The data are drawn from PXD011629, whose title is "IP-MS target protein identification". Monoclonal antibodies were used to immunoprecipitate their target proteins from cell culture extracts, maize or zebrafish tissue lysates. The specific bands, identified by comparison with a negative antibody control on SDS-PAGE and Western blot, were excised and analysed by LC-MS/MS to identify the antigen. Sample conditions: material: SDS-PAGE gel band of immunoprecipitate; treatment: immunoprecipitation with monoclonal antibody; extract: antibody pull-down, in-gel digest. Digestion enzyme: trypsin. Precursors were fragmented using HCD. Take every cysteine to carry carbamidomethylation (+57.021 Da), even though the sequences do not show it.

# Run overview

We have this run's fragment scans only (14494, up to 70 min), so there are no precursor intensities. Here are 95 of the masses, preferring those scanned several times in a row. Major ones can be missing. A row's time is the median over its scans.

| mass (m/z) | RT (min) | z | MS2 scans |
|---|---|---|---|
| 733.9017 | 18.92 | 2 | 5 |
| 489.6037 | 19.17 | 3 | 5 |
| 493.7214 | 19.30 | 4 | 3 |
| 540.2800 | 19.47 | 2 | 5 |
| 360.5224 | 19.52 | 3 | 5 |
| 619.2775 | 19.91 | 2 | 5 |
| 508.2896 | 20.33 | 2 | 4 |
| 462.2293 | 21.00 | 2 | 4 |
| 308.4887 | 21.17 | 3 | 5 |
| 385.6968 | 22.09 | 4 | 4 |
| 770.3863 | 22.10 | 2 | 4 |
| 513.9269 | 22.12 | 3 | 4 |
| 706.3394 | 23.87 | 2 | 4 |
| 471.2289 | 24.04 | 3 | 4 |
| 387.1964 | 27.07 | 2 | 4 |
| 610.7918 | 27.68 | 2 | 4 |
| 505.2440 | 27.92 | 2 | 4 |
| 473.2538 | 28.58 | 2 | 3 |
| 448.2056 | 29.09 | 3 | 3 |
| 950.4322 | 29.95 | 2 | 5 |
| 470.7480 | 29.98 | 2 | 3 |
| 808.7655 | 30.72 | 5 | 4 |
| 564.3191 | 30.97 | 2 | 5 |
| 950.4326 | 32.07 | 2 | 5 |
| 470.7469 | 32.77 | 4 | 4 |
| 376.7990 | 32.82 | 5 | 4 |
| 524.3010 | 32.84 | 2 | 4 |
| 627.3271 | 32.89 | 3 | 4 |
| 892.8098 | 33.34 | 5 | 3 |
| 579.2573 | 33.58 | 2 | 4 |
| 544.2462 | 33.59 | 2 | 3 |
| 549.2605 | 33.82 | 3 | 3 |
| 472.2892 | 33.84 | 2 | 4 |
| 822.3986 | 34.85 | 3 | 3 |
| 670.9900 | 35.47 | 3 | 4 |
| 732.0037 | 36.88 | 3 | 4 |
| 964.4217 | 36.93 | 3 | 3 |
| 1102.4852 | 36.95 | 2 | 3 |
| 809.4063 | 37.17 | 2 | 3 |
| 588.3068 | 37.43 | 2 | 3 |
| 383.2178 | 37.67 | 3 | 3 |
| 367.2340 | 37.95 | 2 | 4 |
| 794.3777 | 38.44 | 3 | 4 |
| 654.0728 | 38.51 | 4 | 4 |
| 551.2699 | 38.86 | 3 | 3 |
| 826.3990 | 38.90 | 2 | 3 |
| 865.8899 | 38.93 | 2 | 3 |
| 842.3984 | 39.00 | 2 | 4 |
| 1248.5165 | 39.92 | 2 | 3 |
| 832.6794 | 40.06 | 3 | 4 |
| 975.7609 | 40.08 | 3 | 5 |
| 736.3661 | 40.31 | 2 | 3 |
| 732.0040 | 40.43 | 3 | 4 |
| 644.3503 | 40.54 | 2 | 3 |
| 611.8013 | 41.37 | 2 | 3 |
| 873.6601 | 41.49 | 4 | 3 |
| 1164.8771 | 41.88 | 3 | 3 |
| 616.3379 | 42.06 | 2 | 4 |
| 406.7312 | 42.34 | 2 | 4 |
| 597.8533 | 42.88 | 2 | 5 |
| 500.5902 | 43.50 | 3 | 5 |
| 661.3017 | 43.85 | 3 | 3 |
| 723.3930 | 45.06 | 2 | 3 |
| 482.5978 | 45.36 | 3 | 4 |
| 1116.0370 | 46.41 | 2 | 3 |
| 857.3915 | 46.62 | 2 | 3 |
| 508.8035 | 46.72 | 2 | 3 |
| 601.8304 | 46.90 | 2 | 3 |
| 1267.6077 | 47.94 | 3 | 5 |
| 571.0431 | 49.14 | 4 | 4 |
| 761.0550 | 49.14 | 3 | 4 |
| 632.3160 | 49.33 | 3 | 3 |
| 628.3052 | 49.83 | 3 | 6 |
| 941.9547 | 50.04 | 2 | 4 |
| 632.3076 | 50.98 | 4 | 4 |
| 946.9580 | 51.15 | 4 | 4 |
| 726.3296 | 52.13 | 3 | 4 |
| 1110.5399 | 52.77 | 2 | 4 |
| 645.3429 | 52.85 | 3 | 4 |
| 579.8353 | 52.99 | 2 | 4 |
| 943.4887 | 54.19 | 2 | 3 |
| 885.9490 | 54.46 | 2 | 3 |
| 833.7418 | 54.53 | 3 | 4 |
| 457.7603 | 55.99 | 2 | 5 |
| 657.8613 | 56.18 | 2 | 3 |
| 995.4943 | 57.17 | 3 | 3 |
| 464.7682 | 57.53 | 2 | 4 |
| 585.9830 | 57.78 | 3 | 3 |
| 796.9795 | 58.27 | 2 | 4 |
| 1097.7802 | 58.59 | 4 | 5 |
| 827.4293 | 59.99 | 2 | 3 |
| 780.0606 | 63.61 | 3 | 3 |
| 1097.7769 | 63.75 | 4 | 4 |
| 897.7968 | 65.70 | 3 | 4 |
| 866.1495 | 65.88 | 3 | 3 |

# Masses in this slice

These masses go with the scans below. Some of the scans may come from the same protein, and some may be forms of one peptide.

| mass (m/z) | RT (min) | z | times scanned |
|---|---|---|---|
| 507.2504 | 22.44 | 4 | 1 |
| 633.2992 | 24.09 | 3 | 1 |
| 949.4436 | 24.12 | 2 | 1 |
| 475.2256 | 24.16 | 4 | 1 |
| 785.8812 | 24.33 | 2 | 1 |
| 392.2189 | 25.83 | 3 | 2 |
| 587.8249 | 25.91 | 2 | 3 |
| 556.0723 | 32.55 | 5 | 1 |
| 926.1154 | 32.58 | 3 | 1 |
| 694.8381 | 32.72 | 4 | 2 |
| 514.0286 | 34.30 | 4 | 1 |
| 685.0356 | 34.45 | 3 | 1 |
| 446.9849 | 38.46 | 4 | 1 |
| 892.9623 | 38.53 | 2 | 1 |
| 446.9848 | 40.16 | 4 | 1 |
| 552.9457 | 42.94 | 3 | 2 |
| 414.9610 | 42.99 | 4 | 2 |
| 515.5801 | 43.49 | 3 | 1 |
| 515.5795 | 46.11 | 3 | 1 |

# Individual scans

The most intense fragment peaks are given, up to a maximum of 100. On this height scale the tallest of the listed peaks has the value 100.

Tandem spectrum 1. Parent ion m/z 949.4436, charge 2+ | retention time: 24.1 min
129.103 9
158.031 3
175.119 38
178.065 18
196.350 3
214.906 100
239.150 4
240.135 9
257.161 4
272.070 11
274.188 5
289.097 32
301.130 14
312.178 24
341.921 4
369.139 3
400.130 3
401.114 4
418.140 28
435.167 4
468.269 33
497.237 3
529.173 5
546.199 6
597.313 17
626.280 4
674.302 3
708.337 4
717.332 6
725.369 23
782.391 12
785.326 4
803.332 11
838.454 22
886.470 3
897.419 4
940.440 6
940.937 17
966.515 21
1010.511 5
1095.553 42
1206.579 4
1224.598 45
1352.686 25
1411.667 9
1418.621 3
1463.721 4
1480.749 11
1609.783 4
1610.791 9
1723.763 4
Peak assignments: 175.119 (y1); 257.161 (int. QK); 272.070 (b2-NH3); 289.097 (b2); 312.178 (y2); 400.130 (b3-H2O); 401.114 (b3-NH3); 418.140 (b3); 468.269 (y4); 529.173 (b4-NH3); 546.199 (b4); 597.313 (y5); 674.302 (b5); 708.337 (y6-NH3); 725.369 (y6); 785.326 (b6-H2O); 803.332 (b6); 838.454 (y7); 940.440 (prec-H2O++); 940.937 (prec-NH3++); 966.515 (y8); 1095.553 (y9); 1206.579 (y10-H2O); 1224.598 (y10); 1352.686 (y11); 1463.721 (y12-NH3); 1480.749 (y12); 1609.783 (y13); 1723.763 (b14)
Proposed peptide: CQEQKEEQLQEGVHR (near certain)
Source protein: High affinity immunoglobulin gamma Fc receptor I (FCGR1A, P12314, Homo sapiens) (or a close relative)

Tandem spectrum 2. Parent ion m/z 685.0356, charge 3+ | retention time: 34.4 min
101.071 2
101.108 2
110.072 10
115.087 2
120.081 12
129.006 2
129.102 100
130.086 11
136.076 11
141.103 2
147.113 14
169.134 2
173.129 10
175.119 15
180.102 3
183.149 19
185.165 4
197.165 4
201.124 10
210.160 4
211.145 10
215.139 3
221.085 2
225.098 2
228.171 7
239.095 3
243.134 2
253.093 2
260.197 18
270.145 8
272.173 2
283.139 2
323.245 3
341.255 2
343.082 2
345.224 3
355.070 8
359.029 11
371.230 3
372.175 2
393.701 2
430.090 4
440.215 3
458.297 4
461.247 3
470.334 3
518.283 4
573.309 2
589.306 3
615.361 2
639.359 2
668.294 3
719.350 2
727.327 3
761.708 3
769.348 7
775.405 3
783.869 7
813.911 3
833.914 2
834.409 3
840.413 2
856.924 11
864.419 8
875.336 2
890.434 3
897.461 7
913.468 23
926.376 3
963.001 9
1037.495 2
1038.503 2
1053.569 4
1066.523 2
Peak assignments: 101.071 (immonium Q); 101.108 (a1); 110.072 (immonium H); 129.102 (y1-H2O); 130.086 (y1-NH3); 147.113 (y1); 210.160 (b2-H2O); 211.145 (b2-NH3); 228.171 (b2); 260.197 (y2); 323.245 (b3-H2O); 341.255 (b3); 371.230 (y3-H2O); 372.175 (int. LEE); 518.283 (y4); 856.924 (y14++); 897.461 (y7); 913.468 (y15++); 963.001 (y16++); 1053.569 (y8)
Proposed peptide: KVISSLQEDRHLEEELK (near certain)
Source protein: High affinity immunoglobulin gamma Fc receptor I (FCGR1A, P12314, Homo sapiens) (or a close relative)

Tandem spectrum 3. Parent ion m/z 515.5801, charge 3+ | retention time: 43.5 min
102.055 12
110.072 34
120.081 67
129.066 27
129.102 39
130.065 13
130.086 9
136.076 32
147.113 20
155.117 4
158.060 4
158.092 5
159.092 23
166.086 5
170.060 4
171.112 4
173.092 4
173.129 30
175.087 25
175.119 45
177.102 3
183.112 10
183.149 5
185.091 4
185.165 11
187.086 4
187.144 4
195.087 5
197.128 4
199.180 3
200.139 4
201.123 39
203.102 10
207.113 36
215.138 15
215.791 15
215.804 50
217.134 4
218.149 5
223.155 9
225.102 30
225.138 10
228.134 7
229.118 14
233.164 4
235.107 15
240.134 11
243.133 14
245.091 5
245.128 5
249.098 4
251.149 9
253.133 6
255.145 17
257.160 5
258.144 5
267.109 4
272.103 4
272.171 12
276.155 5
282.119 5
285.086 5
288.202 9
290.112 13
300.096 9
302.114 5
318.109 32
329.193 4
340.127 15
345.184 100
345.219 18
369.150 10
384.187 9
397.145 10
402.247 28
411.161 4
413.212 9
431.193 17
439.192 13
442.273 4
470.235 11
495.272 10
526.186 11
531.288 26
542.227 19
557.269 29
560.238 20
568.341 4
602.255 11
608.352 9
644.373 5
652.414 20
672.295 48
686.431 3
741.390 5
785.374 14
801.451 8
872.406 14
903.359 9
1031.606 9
Peak assignments: none
Proposed peptide: no reliable match

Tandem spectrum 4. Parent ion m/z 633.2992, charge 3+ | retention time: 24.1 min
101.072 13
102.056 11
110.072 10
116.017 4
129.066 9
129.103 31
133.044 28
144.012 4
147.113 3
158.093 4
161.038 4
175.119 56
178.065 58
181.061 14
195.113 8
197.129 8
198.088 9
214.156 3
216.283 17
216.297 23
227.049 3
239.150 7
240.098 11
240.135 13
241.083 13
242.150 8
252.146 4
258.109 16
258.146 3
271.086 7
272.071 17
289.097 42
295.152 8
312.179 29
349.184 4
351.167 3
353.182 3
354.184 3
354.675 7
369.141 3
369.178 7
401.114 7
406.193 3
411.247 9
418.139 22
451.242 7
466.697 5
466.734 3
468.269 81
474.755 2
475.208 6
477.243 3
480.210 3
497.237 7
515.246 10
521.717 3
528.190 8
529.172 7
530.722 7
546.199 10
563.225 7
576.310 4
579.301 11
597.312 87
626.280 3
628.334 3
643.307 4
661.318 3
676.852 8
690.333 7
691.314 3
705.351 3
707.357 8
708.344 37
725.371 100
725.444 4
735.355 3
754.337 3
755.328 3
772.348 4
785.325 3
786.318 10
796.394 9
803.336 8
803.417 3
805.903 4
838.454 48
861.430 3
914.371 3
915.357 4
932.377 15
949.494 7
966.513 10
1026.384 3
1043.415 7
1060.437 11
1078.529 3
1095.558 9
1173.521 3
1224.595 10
The same neutral mass as scan 1, in a different charge state and at about the same time. Shared peaks include scan 1's y2, y4, y5, y6, y7, y8, y9 and y10.
Peak assignments: 101.072 (immonium Q); 102.056 (immonium E); 110.072 (immonium H); 133.044 (a1); 158.093 (y1-NH3); 175.119 (y1); 214.156 (int. QL-CO); 240.098 (int. QE-H2O); 240.135 (int. KE-H2O); 242.150 (int. QL); 258.109 (int. QE); 258.146 (int. KE); 271.086 (b2-H2O); 272.071 (b2-NH3); 289.097 (b2); 295.152 (y2-NH3); 312.179 (y2); 354.184 (y6-H2O++); 354.675 (y6-NH3++); 401.114 (b3-NH3); 411.247 (y3); 418.139 (b3); 451.242 (y4-NH3); 466.697 (b7++); 468.269 (y4); 474.755 (y8-H2O++); 515.246 (int. EQKE); 521.717 (b8-H2O++); 528.190 (b4-H2O); 529.172 (b4-NH3); 530.722 (b8++); 546.199 (b4); 579.301 (y5-H2O); 597.312 (y5); 676.852 (y11++); 707.357 (y6-H2O); 708.344 (y6-NH3); 725.371 (y6); 785.325 (b6-H2O); 796.394 (y13-H2O++); 803.336 (b6); 838.454 (y7); 914.371 (b7-H2O); 915.357 (b7-NH3); 932.377 (b7); 949.494 (y8-NH3); 966.513 (y8); 1043.415 (b8-NH3); 1060.437 (b8); 1078.529 (y9-NH3); 1095.558 (y9); 1173.521 (b9); 1224.595 (y10)
Proposed peptide: CQEQKEEQLQEGVHR (near certain)
Source protein: High affinity immunoglobulin gamma Fc receptor I (FCGR1A, P12314, Homo sapiens) (or a close relative)

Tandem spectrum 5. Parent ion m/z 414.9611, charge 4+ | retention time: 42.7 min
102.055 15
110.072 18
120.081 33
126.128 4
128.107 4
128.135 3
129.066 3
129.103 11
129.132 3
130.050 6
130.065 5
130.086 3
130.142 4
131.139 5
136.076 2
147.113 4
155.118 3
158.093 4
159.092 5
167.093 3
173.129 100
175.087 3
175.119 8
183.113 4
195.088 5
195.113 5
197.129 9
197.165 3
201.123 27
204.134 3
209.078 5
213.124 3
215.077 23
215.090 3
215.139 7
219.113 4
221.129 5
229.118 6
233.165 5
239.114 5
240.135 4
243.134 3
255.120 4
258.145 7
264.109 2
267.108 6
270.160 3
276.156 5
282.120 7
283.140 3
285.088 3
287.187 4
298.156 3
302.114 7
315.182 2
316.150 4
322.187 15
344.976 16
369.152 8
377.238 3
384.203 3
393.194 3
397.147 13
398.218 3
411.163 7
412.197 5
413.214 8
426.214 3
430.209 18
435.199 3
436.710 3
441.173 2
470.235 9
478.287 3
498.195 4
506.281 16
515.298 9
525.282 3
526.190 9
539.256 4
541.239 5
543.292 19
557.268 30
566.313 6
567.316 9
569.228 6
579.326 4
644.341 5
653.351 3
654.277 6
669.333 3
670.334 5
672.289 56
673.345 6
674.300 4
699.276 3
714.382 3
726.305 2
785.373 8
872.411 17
Peak assignments: 102.055 (immonium E); 110.072 (immonium H); 129.103 (y1-H2O); 130.086 (y1-NH3); 147.113 (y1); 158.093 (b2++); 159.092 (immonium W); 258.145 (y2-H2O); 264.109 (int. SGH-H2O); 276.156 (y2); 282.120 (int. SGH); 287.187 (a2); 298.156 (b2-NH3); 315.182 (b2); 316.150 (int. SLD); 393.194 (y7++); 397.147 (int. DSGH); 411.163 (int. SGHE); 412.197 (b3-H2O); 413.214 (y3); 430.209 (b3); 436.710 (y8++); 470.235 (y4); 515.298 (a4); 525.282 (b4-H2O); 539.256 (y5-H2O); 543.292 (b4); 557.268 (y5); 672.289 (y6); 785.373 (y7); 872.411 (y8)
Proposed peptide: KWDLEISLDSGHEK (near certain)
Source protein: High affinity immunoglobulin gamma Fc receptor I (FCGR1A, P12314, Homo sapiens)

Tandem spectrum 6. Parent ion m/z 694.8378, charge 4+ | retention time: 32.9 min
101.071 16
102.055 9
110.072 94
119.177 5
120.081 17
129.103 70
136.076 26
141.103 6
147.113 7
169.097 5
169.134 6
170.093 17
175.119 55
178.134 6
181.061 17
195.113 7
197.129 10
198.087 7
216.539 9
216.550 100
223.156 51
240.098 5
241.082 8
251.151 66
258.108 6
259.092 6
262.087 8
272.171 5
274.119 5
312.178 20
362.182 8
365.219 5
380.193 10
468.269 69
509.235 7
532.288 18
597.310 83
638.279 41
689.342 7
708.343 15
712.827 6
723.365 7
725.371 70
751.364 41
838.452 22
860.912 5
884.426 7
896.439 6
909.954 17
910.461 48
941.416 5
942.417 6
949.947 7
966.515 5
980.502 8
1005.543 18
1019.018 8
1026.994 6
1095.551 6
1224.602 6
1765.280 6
Relative to scan 4, the neutral mass is about 878.45 Da heavier. The peaks in common include scan 4's y2, y4, y5, y6, y7, y8, y9 and y10.
Peak assignments: 101.071 (immonium Q); 102.055 (immonium E); 110.072 (immonium H); 175.119 (y1); 223.156 (a2); 240.098 (int. QE-H2O); 241.082 (int. EE-H2O); 251.151 (b2); 258.108 (int. QE); 259.092 (int. EE); 312.178 (y2); 362.182 (b3-H2O); 380.193 (b3); 468.269 (y4); 509.235 (b4); 597.310 (y5); 638.279 (b5); 708.343 (y6-NH3); 712.827 (b11++); 723.365 (a6); 725.371 (y6); 751.364 (b6); 838.452 (y7); 860.912 (y14-NH3++); 966.515 (y8); 1095.551 (y9); 1224.602 (y10)
Proposed peptide: HLEEELKCQEQKEEQLQEGVHR (near certain)
Source protein: High affinity immunoglobulin gamma Fc receptor I (FCGR1A, P12314, Homo sapiens) (or a close relative)

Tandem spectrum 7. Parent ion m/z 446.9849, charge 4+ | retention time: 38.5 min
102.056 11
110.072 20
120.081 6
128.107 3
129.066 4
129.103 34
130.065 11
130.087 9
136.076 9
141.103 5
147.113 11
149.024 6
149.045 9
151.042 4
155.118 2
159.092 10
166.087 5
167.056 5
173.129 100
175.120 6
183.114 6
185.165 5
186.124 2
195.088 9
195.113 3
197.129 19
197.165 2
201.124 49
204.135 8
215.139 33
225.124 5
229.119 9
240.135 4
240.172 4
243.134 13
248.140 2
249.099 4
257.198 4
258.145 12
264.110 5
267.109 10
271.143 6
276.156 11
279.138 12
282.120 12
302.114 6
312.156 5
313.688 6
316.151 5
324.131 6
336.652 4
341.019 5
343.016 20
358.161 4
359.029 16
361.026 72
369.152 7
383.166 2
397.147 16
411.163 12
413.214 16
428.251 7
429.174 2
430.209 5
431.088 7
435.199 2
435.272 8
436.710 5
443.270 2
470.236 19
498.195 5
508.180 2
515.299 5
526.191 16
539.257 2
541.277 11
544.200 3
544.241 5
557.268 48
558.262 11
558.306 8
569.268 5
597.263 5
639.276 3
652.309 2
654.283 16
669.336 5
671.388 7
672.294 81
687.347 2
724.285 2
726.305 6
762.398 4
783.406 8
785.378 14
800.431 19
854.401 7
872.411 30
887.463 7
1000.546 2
Against scan 5, this peptide measures about 128.10 Da heavier. Recurring here: scan 5's y2, y3, y4, y5, y6, y7, y8 and y8++. Moved by the same mass: scan 5's b3 to 558.306 (b4 here), b4 to 671.388 (b5 here).
Peak assignments: 102.056 (immonium E); 110.072 (immonium H); 129.103 (b2++); 130.087 (y1-NH3); 147.113 (y1); 159.092 (immonium W); 240.172 (b2-NH3); 257.198 (b2); 258.145 (y2-H2O); 264.110 (int. SGH-H2O); 271.143 (b4-NH3++); 276.156 (y2); 279.138 (y5++); 282.120 (int. SGH); 316.151 (int. SLD); 324.131 (int. GHE); 336.652 (y6++); 358.161 (int. DLE); 397.147 (int. DSGH); 411.163 (int. SGHE); 413.214 (y3); 430.209 (int. KWD); 436.710 (y8++); 470.236 (y4); 539.257 (y5-H2O); 541.277 (b4-NH3); 544.241 (int. WDLE); 557.268 (y5); 558.306 (b4); 654.283 (y6-H2O); 671.388 (b5); 672.294 (y6); 783.406 (b6-NH3); 785.378 (y7); 800.431 (b6); 854.401 (y8-H2O); 872.411 (y8); 1000.546 (b8)
Proposed peptide: KKWDLEISLDSGHEK (near certain)
Source protein: High affinity immunoglobulin gamma Fc receptor I (FCGR1A, P12314, Homo sapiens)

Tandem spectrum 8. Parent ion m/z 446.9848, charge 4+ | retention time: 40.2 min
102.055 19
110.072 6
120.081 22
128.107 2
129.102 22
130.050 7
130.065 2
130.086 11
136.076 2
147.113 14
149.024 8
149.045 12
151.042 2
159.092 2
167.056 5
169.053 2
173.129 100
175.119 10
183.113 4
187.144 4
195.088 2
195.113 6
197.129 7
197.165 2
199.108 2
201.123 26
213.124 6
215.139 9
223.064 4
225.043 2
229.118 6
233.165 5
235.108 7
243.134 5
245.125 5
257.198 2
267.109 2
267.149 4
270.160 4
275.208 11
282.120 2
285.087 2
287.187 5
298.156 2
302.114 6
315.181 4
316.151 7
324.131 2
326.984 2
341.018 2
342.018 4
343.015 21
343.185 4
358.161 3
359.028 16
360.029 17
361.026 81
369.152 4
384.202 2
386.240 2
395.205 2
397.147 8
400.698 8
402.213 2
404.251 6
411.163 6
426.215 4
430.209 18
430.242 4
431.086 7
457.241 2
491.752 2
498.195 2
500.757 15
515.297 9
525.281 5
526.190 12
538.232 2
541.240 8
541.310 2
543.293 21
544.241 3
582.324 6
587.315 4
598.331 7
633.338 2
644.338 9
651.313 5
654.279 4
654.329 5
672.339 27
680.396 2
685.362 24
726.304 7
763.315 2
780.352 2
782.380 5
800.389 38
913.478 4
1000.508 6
Compared with scan 5, the neutral mass is about 128.09 Da heavier. The peaks in common include that scan's b2, b3, b4 and y1. Shifted by that mass: scan 5's y2 to 404.251 (y3 here), y3 to 541.310 (y4 here), y4 to 598.331 (y5 here), y5 to 685.362 (y6 here), y6 to 800.389 (y7 here).
Peak assignments: 102.055 (immonium E); 110.072 (immonium H); 129.102 (y1-H2O); 130.086 (y1-NH3); 147.113 (y1); 159.092 (immonium W); 257.198 (y2-H2O); 275.208 (y2); 282.120 (int. SGH); 287.187 (a2); 298.156 (b2-NH3); 315.181 (b2); 316.151 (int. SLD); 324.131 (int. GHE); 343.185 (y6++); 358.161 (int. DLE); 386.240 (y3-H2O); 395.205 (int. HEK); 397.147 (int. DSGH); 400.698 (y7++); 402.213 (a3); 404.251 (y3); 411.163 (int. SGHE); 430.209 (b3); 457.241 (y8++); 491.752 (y9-H2O++); 500.757 (y9++); 515.297 (a4); 525.281 (b4-H2O); 541.310 (y4); 543.293 (b4); 544.241 (int. WDLE); 598.331 (y5); 644.338 (a5); 654.329 (b5-H2O); 672.339 (b5); 685.362 (y6); 782.380 (y7-H2O); 800.389 (y7); 913.478 (y8); 1000.508 (y9)
Proposed peptide: KWDLEISLDSGHEKK (near certain)
Source protein: High affinity immunoglobulin gamma Fc receptor I (FCGR1A, P12314, Homo sapiens)

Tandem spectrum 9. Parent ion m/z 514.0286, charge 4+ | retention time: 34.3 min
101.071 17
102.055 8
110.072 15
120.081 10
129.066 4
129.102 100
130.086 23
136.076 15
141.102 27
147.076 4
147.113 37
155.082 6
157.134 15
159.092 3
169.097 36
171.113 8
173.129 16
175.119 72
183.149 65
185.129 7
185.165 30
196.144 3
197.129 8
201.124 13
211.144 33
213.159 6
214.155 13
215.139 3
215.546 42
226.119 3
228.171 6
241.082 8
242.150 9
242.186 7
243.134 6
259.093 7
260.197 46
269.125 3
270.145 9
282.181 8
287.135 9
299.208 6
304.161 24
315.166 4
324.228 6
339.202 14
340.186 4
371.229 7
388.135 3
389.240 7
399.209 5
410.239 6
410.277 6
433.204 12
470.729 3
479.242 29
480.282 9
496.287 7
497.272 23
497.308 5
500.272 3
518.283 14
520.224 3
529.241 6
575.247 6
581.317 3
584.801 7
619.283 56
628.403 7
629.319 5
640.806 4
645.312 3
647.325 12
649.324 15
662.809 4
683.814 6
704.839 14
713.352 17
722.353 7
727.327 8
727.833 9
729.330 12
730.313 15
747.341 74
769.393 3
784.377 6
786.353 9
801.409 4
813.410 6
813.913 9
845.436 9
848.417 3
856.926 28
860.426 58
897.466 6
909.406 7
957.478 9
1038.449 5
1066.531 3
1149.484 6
The same neutral mass as scan 2, in a different charge state and at about the same time. The peaks in common include that scan's b2, y1, y2, y4, y7 and y14++.
Peak assignments: 101.071 (immonium Q); 102.055 (immonium E); 110.072 (immonium H); 129.102 (y1-H2O); 130.086 (y1-NH3); 147.113 (y1); 211.144 (b2-NH3); 228.171 (b2); 242.186 (y2-H2O); 260.197 (y2); 324.228 (b3-NH3); 371.229 (y3-H2O); 388.135 (int. EEE); 389.240 (y3); 410.277 (b4-H2O); 497.308 (b5-H2O); 500.272 (y4-H2O); 518.283 (y4); 529.241 (int. QEDR); 584.801 (y9++); 628.403 (b6); 629.319 (y5-H2O); 640.806 (y10-NH3++); 647.325 (y5); 649.324 (y10++); 704.839 (y11-NH3++); 713.352 (y11++); 813.410 (y13++); 813.913 (y13++ 13C); 848.417 (y14-NH3++); 856.926 (y14++); 897.466 (y7)
Proposed peptide: KVISSLQEDRHLEEELK (near certain)
Source protein: High affinity immunoglobulin gamma Fc receptor I (FCGR1A, P12314, Homo sapiens) (or a close relative)

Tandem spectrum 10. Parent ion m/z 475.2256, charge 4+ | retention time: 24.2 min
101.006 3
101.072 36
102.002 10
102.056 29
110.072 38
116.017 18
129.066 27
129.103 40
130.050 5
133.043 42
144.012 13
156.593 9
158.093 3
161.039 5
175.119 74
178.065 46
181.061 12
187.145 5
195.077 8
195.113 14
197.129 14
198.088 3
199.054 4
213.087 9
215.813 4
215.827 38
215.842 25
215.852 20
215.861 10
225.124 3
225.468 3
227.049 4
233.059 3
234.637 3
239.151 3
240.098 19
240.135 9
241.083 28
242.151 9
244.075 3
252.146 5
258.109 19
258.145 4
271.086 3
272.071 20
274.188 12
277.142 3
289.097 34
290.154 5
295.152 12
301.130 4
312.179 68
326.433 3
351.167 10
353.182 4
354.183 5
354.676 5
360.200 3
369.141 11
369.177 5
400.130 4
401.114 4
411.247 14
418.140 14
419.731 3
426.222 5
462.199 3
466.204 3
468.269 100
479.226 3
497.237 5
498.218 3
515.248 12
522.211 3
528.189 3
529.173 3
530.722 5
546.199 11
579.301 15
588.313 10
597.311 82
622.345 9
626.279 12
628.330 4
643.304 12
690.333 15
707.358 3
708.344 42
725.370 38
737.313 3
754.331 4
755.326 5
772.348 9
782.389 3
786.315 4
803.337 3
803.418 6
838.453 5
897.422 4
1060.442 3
The same neutral mass as scan 1, in a different charge state and at about the same time. Recurring here: that scan's b4, b6, y1, y2, y4, y5, y6 and y7.
Peak assignments: 101.072 (immonium Q); 102.056 (immonium E); 110.072 (immonium H); 133.043 (a1); 156.593 (y2++); 158.093 (y1-NH3); 175.119 (y1); 234.637 (y4++); 240.098 (int. QE-H2O); 240.135 (int. KE-H2O); 242.151 (int. QL); 258.109 (int. QE); 258.145 (int. KE); 271.086 (b2-H2O); 272.071 (b2-NH3); 289.097 (b2); 290.154 (y5-H2O++); 295.152 (y2-NH3); 312.179 (y2); 354.183 (y6-H2O++); 354.676 (y6-NH3++); 400.130 (b3-H2O); 401.114 (b3-NH3); 411.247 (y3); 418.140 (b3); 419.731 (y7++); 468.269 (y4); 515.248 (int. EQKE); 522.211 (b8-NH3++); 528.189 (b4-H2O); 529.173 (b4-NH3); 530.722 (b8++); 546.199 (b4); 579.301 (y5-H2O); 597.311 (y5); 707.358 (y6-H2O); 708.344 (y6-NH3); 725.370 (y6); 786.315 (b6-NH3); 803.337 (b6); 838.453 (y7); 1060.442 (b8)
Proposed peptide: CQEQKEEQLQEGVHR (near certain)
Source protein: High affinity immunoglobulin gamma Fc receptor I (FCGR1A, P12314, Homo sapiens) (or a close relative)

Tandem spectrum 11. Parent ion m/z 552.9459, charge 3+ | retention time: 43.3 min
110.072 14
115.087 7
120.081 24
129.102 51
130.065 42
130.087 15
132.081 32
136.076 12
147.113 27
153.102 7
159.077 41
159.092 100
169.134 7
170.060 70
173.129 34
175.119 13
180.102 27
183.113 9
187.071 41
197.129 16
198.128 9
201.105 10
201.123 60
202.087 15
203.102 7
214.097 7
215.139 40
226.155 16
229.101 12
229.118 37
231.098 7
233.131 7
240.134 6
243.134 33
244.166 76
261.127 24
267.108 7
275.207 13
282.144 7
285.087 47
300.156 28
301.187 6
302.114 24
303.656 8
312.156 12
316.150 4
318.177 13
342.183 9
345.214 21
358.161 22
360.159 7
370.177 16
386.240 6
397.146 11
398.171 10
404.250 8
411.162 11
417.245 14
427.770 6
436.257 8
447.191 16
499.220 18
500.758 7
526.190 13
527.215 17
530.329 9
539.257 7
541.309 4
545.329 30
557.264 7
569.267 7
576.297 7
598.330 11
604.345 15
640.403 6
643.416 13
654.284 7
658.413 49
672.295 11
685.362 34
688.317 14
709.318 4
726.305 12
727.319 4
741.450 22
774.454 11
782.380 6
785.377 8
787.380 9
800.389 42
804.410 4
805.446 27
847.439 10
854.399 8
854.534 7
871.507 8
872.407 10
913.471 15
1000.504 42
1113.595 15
Relative to scan 8, the neutral mass is about 128.09 Da lighter. The peaks in common include that scan's y3, y4, y5, y6, y7, y8, y9 and y9++. Shifted by that mass: scan 8's b3 to 302.114 (b2 here).
Peak assignments: 110.072 (immonium H); 129.102 (y1-H2O); 130.087 (y1-NH3); 147.113 (y1); 159.092 (immonium W); 275.207 (y2); 302.114 (b2); 316.150 (int. SLD); 358.161 (int. DLE); 386.240 (y3-H2O); 397.146 (int. DSGH); 404.250 (y3); 411.162 (int. SGHE); 500.758 (y9++); 541.309 (y4); 598.330 (y5); 685.362 (y6); 782.380 (y7-H2O); 800.389 (y7); 913.471 (y8); 1000.504 (y9); 1113.595 (y10)
Proposed peptide: WDLEISLDSGHEKK (near certain)
Source protein: High affinity immunoglobulin gamma Fc receptor I (FCGR1A, P12314, Homo sapiens)

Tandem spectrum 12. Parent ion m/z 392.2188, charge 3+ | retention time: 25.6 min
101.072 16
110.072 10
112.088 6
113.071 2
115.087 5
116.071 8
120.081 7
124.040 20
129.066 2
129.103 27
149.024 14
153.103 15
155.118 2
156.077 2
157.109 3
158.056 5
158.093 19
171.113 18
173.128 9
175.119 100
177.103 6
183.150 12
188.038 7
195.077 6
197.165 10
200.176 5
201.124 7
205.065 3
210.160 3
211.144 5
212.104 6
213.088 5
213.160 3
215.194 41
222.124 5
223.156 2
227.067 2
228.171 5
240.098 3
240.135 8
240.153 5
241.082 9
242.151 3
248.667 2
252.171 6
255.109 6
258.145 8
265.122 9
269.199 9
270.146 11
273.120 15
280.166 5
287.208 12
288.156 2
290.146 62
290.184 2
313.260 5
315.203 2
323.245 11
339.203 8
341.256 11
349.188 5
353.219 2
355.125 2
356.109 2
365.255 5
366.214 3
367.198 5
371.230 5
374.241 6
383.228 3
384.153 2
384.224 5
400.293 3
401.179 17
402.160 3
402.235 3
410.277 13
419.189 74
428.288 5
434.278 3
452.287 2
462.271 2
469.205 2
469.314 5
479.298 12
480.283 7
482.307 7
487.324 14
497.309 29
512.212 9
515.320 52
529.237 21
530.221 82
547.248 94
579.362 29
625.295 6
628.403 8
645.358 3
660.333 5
Against scan 2, this peptide measures about 878.45 Da lighter. Recurring here: scan 2's b2 and b3. Shifted by that mass: that scan's y8 to 175.119 (y1 here).
Peak assignments: 101.072 (immonium Q); 112.088 (immonium R-NH3); 157.109 (y1-H2O); 158.093 (y1-NH3); 173.128 (int. IS-CO); 175.119 (y1); 200.176 (a2); 201.124 (int. IS); 210.160 (b2-H2O); 211.144 (b2-NH3); 213.160 (int. VI); 228.171 (b2); 242.151 (int. LQ); 265.122 (y4-H2O++); 270.146 (int. ISS-H2O); 273.120 (y2-NH3); 288.156 (int. ISS); 290.146 (y2); 313.260 (a3); 323.245 (b3-H2O); 341.256 (b3); 400.293 (a4); 401.179 (y3-H2O); 402.160 (y3-NH3); 410.277 (b4-H2O); 419.189 (y3); 428.288 (b4); 487.324 (a5); 497.309 (b5-H2O); 515.320 (b5); 529.237 (y4-H2O); 530.221 (y4-NH3); 547.248 (y4); 628.403 (b6); 660.333 (y5)
Proposed peptide: KVISSLQEDR (near certain)
Source protein: High affinity immunoglobulin gamma Fc receptor I (FCGR1A, P12314, Homo sapiens) (or a close relative)

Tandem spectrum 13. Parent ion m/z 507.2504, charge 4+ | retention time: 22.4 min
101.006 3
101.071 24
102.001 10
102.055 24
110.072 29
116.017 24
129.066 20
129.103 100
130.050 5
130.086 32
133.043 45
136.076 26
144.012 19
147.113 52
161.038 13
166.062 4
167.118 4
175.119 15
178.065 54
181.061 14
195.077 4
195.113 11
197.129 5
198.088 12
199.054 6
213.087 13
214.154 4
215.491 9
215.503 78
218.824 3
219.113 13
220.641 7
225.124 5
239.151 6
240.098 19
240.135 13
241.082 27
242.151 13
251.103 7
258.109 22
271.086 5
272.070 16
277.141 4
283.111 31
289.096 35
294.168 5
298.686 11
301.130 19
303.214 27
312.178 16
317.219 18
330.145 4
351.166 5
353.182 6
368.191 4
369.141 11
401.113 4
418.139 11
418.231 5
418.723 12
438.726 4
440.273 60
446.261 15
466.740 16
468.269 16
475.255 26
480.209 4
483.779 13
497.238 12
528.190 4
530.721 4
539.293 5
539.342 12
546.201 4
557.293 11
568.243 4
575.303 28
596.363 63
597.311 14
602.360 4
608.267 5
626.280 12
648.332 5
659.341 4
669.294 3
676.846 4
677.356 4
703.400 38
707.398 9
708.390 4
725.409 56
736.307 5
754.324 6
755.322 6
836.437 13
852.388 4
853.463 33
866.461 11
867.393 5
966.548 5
Compared with scan 4, this peptide measures about 128.10 Da heavier. Shared peaks include scan 4's b2, b3, b4 and b8++. Moved by the same mass: that scan's y1 to 303.214 (y2 here), y2 to 440.273 (y3 here), y3 to 539.342 (y4 here), y4 to 596.363 (y5 here), y5 to 725.409 (y6 here).
Peak assignments: 101.071 (immonium Q); 102.055 (immonium E); 110.072 (immonium H); 129.103 (y1-H2O); 130.086 (y1-NH3); 133.043 (a1); 147.113 (y1); 220.641 (y3++); 271.086 (b2-H2O); 272.070 (b2-NH3); 289.096 (b2); 298.686 (y5++); 303.214 (y2); 401.113 (b3-NH3); 418.139 (b3); 418.231 (y7-H2O++); 418.723 (y7-NH3++); 440.273 (y3); 483.779 (y8++); 528.190 (b4-H2O); 530.721 (b8++); 539.293 (y9-NH3++); 539.342 (y4); 546.201 (b4); 596.363 (y5); 676.846 (y11++); 707.398 (y6-H2O); 725.409 (y6); 836.437 (y7-NH3); 853.463 (y7); 966.548 (y8)
Proposed peptide: CQEQKEEQLQEGVHRK (near certain)
Source protein: High affinity immunoglobulin gamma Fc receptor I (FCGR1A, P12314, Homo sapiens) (or a close relative)
Looks chimeric with: M[Oxidation]YKEEGLK/2 at m/z 507.25, with 317.219 (y3); 446.261 (y4); 568.243 (b4); 575.303 (y5); 703.400 (y6); 866.461 (y7); 867.393 (b7)

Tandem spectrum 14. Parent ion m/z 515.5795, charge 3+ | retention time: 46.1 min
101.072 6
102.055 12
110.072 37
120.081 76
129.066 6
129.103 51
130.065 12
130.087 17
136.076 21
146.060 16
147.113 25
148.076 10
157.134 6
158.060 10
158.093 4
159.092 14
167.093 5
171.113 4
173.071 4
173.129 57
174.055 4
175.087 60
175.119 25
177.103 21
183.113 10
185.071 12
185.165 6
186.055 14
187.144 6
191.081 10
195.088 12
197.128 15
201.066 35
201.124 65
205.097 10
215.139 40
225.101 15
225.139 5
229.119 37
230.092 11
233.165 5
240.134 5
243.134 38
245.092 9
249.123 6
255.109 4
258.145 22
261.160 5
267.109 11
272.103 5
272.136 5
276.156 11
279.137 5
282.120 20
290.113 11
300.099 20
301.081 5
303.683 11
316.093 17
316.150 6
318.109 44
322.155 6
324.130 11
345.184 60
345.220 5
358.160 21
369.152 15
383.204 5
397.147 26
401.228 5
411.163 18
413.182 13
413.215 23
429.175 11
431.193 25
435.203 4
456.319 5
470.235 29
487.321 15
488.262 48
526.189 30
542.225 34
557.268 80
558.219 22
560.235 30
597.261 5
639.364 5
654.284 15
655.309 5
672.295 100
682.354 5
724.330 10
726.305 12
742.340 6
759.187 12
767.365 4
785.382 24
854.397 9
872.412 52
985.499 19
Relative to scan 5, this peptide measures about 112.10 Da lighter. Shared peaks include that scan's y1, y2, y3, y4, y5, y6, y7 and y8. Shifted by that mass: scan 5's b3 to 318.109 (b2 here), b4 to 431.193 (b3 here).
Peak assignments: 102.055 (immonium E); 110.072 (immonium H); 129.103 (y1-H2O); 130.087 (y1-NH3); 147.113 (y1); 159.092 (immonium W); 175.087 (a1); 258.145 (y2-H2O); 276.156 (y2); 279.137 (y5++); 282.120 (int. SGH); 290.113 (a2); 300.099 (b2-H2O); 316.150 (int. SLD); 318.109 (b2); 324.130 (int. GHE); 358.160 (int. DLE); 397.147 (int. DSGH); 411.163 (int. SGHE); 413.182 (b3-H2O); 413.215 (y3); 431.193 (b3); 470.235 (y4); 542.225 (b4-H2O); 557.268 (y5); 560.235 (b4); 654.284 (y6-H2O); 655.309 (b5-H2O); 672.295 (y6); 742.340 (b6-H2O); 767.365 (y7-H2O); 785.382 (y7); 854.397 (y8-H2O); 872.412 (y8); 985.499 (y9)
Proposed peptide: W[Oxidation]DLEISLDSGHEK (likely)
Source protein: High affinity immunoglobulin gamma Fc receptor I (FCGR1A, P12314, Homo sapiens), if the peptide is right

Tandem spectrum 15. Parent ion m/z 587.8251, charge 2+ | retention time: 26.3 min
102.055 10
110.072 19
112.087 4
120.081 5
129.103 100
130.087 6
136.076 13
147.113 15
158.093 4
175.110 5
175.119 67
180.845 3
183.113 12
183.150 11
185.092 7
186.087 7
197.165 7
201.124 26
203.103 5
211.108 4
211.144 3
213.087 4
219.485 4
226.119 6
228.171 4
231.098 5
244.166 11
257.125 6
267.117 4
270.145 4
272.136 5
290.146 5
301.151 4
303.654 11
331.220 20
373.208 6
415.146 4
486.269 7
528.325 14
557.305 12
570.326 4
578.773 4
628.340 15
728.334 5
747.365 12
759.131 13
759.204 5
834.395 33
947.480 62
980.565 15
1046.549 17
The same neutral mass as scan 12, at another charge. The peaks in common include that scan's b2, y1 and y2.
Peak assignments: 102.055 (immonium E); 112.087 (immonium R-NH3); 158.093 (y1-NH3); 175.119 (y1); 211.144 (b2-NH3); 228.171 (b2); 272.136 (y2-H2O); 290.146 (y2); 747.365 (y6); 834.395 (y7); 947.480 (y8); 1046.549 (y9)
Proposed peptide: KVISSLQEDR (near certain)
Source protein: High affinity immunoglobulin gamma Fc receptor I (FCGR1A, P12314, Homo sapiens) (or a close relative)

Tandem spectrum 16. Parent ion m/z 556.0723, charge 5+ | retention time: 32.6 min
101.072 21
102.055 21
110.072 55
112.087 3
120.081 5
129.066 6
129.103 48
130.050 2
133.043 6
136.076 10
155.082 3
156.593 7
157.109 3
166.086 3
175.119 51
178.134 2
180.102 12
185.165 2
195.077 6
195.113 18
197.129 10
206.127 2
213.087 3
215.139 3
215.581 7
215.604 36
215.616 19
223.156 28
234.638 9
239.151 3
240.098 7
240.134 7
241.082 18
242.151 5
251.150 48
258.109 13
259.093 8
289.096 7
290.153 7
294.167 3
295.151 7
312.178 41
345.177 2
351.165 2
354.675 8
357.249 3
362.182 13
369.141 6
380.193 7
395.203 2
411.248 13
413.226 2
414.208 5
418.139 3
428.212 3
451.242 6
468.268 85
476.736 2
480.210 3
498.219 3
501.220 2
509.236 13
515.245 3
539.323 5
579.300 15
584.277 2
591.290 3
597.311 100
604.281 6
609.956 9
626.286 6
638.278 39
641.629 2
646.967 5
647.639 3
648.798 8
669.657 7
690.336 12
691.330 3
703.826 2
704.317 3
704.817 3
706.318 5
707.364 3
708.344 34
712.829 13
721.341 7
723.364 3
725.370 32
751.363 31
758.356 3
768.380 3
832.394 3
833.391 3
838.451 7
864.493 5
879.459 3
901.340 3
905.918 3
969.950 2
The same neutral mass as scan 6, in a different charge state and at about the same time. Shared peaks include that scan's b6, b11++, y1, y2, y4, y5, y6 and y7.
Peak assignments: 101.072 (immonium Q); 102.055 (immonium E); 110.072 (immonium H); 112.087 (immonium R-NH3); 133.043 (immonium C(cam)); 156.593 (y2++); 157.109 (y1-H2O); 175.119 (y1); 206.127 (y3++); 223.156 (a2); 234.638 (y4++); 240.098 (int. QE-H2O); 241.082 (int. EE-H2O); 242.151 (int. QL); 251.150 (b2); 258.109 (int. QE); 259.093 (int. EE); 289.096 (int. CQ); 290.153 (y5-H2O++); 294.167 (y2-H2O); 295.151 (y2-NH3); 312.178 (y2); 354.675 (y6-NH3++); 362.182 (b3-H2O); 380.193 (b3); 411.248 (y3); 418.139 (int. CQE); 428.212 (int. LQEG); 451.242 (y4-NH3); 468.268 (y4); 501.220 (int. LEEE); 509.236 (b4); 515.245 (int. EQKE); 579.300 (y5-H2O); 584.277 (b9++); 597.311 (y5); 604.281 (b14+++); 638.278 (b5); 646.967 (b15+++); 648.798 (b10++); 703.826 (b11-H2O++); 704.317 (b11-NH3++); 704.817 (b11-NH3++ 13C); 707.364 (y6-H2O); 708.344 (y6-NH3); 712.829 (b11++); 723.364 (a6); 725.370 (y6); 751.363 (b6); 832.394 (b13-H2O++); 838.451 (y7); 879.459 (b7); 905.918 (b14++); 969.950 (b15++)
Proposed peptide: HLEEELKCQEQKEEQLQEGVHR (near certain)
Source protein: High affinity immunoglobulin gamma Fc receptor I (FCGR1A, P12314, Homo sapiens) (or a close relative)

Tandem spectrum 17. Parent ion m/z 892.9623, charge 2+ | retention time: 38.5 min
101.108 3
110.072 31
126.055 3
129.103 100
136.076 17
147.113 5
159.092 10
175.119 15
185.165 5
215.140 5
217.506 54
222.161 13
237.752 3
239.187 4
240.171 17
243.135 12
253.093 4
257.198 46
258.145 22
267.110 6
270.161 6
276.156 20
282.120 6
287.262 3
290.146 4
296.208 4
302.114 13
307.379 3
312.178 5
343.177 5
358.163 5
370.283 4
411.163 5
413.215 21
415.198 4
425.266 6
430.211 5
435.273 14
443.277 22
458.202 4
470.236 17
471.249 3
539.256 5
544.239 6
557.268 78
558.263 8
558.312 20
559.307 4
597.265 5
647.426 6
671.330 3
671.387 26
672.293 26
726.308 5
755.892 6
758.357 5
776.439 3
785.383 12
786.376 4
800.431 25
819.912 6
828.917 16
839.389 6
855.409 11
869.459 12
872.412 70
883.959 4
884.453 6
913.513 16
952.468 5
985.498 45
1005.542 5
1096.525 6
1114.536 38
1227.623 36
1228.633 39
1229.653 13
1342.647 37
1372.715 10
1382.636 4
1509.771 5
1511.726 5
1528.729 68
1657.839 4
Same neutral mass as scan 7, at another charge and at about the same time. Recurring here: that scan's y1, y2, y3, y4, y5, y6, y7 and y8.
Peak assignments: 101.108 (a1); 110.072 (immonium H); 129.103 (y1-H2O); 147.113 (y1); 159.092 (immonium W); 215.140 (int. LE-CO); 239.187 (b2-H2O); 240.171 (b2-NH3); 243.135 (int. LE); 257.198 (b2); 258.145 (y2-H2O); 267.110 (int. HE); 276.156 (y2); 282.120 (int. SGH); 302.114 (int. WD); 358.163 (int. DLE); 411.163 (int. SGHE); 413.215 (y3); 415.198 (int. WDL); 425.266 (b3-H2O); 430.211 (int. KWD); 443.277 (b3); 470.236 (y4); 471.249 (int. DLEI); 539.256 (y5-H2O); 544.239 (int. WDLE); 557.268 (y5); 671.387 (b5); 672.293 (y6); 785.383 (y7); 800.431 (b6); 819.912 (b14++); 828.917 (y14++); 872.412 (y8); 883.959 (prec-H2O++); 884.453 (prec-NH3++); 913.513 (b7); 985.498 (y9); 1096.525 (y10-H2O); 1114.536 (y10); 1227.623 (y11); 1228.633 (y11 13C); 1342.647 (y12); 1372.715 (b12); 1509.771 (b13); 1528.729 (y13)
Proposed peptide: KKWDLEISLDSGHEK (near certain)
Source protein: High affinity immunoglobulin gamma Fc receptor I (FCGR1A, P12314, Homo sapiens)

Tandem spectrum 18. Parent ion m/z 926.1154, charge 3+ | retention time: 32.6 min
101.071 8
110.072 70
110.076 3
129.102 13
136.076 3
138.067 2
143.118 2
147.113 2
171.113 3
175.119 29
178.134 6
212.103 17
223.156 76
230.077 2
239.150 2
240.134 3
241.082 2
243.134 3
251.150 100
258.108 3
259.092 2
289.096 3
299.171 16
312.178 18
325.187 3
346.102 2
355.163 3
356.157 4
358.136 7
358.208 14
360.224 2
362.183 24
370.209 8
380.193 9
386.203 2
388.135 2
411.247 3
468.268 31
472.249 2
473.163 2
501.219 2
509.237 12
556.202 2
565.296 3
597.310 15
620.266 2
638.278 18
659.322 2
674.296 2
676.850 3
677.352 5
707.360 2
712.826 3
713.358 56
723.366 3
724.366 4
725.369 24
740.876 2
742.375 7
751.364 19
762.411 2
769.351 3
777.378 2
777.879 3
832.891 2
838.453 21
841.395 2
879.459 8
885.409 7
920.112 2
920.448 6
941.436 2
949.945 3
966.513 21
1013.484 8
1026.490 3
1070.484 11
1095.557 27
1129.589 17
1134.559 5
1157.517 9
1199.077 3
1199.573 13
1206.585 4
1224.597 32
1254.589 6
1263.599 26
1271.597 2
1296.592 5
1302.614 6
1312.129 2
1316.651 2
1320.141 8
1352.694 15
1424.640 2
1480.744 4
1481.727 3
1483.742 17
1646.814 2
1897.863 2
Same neutral mass as scan 16, in a different charge state and at about the same time. Shared peaks include scan 16's b11++, y1, y2, y3, y4, y5, y6 and y7.
Peak assignments: 101.071 (immonium Q); 110.072 (immonium H); 175.119 (y1); 223.156 (a2); 241.082 (int. EE-H2O); 243.134 (int. LE); 251.150 (b2); 258.108 (int. QE); 259.092 (int. EE); 289.096 (int. CQ); 312.178 (y2); 362.183 (b3-H2O); 380.193 (b3); 386.203 (int. EQK); 388.135 (int. EEE); 411.247 (y3); 468.268 (y4); 501.219 (int. LEEE); 509.237 (b4); 597.310 (y5); 620.266 (b5-H2O); 638.278 (b5); 676.850 (y11++); 677.352 (y11++ 13C); 707.360 (y6-H2O); 712.826 (b11++); 723.366 (a6); 725.369 (y6); 740.876 (y12++); 751.364 (b6); 832.891 (b13-NH3++); 838.453 (y7); 841.395 (b13++); 879.459 (b7); 920.112 (prec-H2O+++); 920.448 (prec-NH3+++); 966.513 (y8); 1013.484 (y16++); 1026.490 (b16++); 1095.557 (y9); 1134.559 (y18++); 1199.077 (y19++); 1206.585 (y10-H2O); 1224.597 (y10); 1254.589 (y20-H2O++); 1263.599 (y20++); 1296.592 (b10); 1320.141 (y21++); 1352.694 (y11); 1424.640 (b11); 1480.744 (y12)
Proposed peptide: HLEEELKCQEQKEEQLQEGVHR (near certain)
Source protein: High affinity immunoglobulin gamma Fc receptor I (FCGR1A, P12314, Homo sapiens) (or a close relative)
Looks chimeric with: GLQAPAGEPTQEASGVAAAK/2 at m/z 926.97, with 147.113 (y1); 171.113 (b2); 299.171 (b3); 360.224 (y4); 370.209 (b4); 724.366 (b8); 1129.589 (y12); 1483.742 (y16)

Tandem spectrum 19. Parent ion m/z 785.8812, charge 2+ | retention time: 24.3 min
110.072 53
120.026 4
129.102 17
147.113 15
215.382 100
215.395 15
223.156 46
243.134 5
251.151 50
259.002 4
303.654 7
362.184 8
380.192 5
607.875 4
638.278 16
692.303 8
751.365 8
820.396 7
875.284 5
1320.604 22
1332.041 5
Relative to scan 6, the neutral mass is about 1205.57 Da lighter. Shared peaks include that scan's b2, b3, b5 and b6.
Peak assignments: 110.072 (immonium H); 129.102 (y1-H2O); 147.113 (y1); 223.156 (a2); 243.134 (int. LE); 251.151 (b2); 362.184 (b3-H2O); 380.192 (b3); 638.278 (b5); 692.303 (y5); 751.365 (b6); 820.396 (y6); 1320.604 (y10)
Proposed peptide: HLEEELKCQEQK (near certain)
Source protein: High affinity immunoglobulin gamma Fc receptor I (FCGR1A, P12314, Homo sapiens) (or a close relative)

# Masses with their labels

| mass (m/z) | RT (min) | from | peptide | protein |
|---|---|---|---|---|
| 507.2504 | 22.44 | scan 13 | CQEQKEEQLQEGVHRK | FCGR1A (or a close relative) |
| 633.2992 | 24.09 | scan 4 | CQEQKEEQLQEGVHR | FCGR1A (or a close relative) |
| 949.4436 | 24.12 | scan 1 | CQEQKEEQLQEGVHR | FCGR1A (or a close relative) |
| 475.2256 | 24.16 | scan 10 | CQEQKEEQLQEGVHR | FCGR1A (or a close relative) |
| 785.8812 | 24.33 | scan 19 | HLEEELKCQEQK | FCGR1A (or a close relative) |
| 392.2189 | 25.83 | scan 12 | KVISSLQEDR | FCGR1A (or a close relative) |
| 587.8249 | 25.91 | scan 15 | KVISSLQEDR | FCGR1A (or a close relative) |
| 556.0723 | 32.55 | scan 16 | HLEEELKCQEQKEEQLQEGVHR | FCGR1A (or a close relative) |
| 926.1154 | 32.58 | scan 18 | HLEEELKCQEQKEEQLQEGVHR | FCGR1A (or a close relative) |
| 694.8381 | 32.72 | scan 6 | HLEEELKCQEQKEEQLQEGVHR | FCGR1A (or a close relative) |
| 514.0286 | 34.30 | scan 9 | KVISSLQEDRHLEEELK | FCGR1A (or a close relative) |
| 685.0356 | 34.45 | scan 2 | KVISSLQEDRHLEEELK | FCGR1A (or a close relative) |
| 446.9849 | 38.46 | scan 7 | KKWDLEISLDSGHEK | FCGR1A |
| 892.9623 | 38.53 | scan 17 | KKWDLEISLDSGHEK | FCGR1A |
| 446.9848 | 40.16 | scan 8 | KWDLEISLDSGHEKK | FCGR1A |
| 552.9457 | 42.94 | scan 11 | WDLEISLDSGHEKK | FCGR1A |
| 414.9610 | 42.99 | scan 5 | KWDLEISLDSGHEK | FCGR1A |
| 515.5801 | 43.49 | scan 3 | unknown | - |
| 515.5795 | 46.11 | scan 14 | W[Oxidation]DLEISLDSGHEK (uncertain) | FCGR1A, if the peptide is right |

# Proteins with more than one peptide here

- Scans 1, 2, 4, 5, 6, 7, 8, 9, 10, 11, 12, 13, 15, 16, 17, 18 and 19: 10 peptides of High affinity immunoglobulin gamma Fc receptor I (FCGR1A, P12314, Homo sapiens). These scans cover residues 321-368 of its 374 residues. 6 of the peptides could also come from a close relative. Scan 14 may belong here too.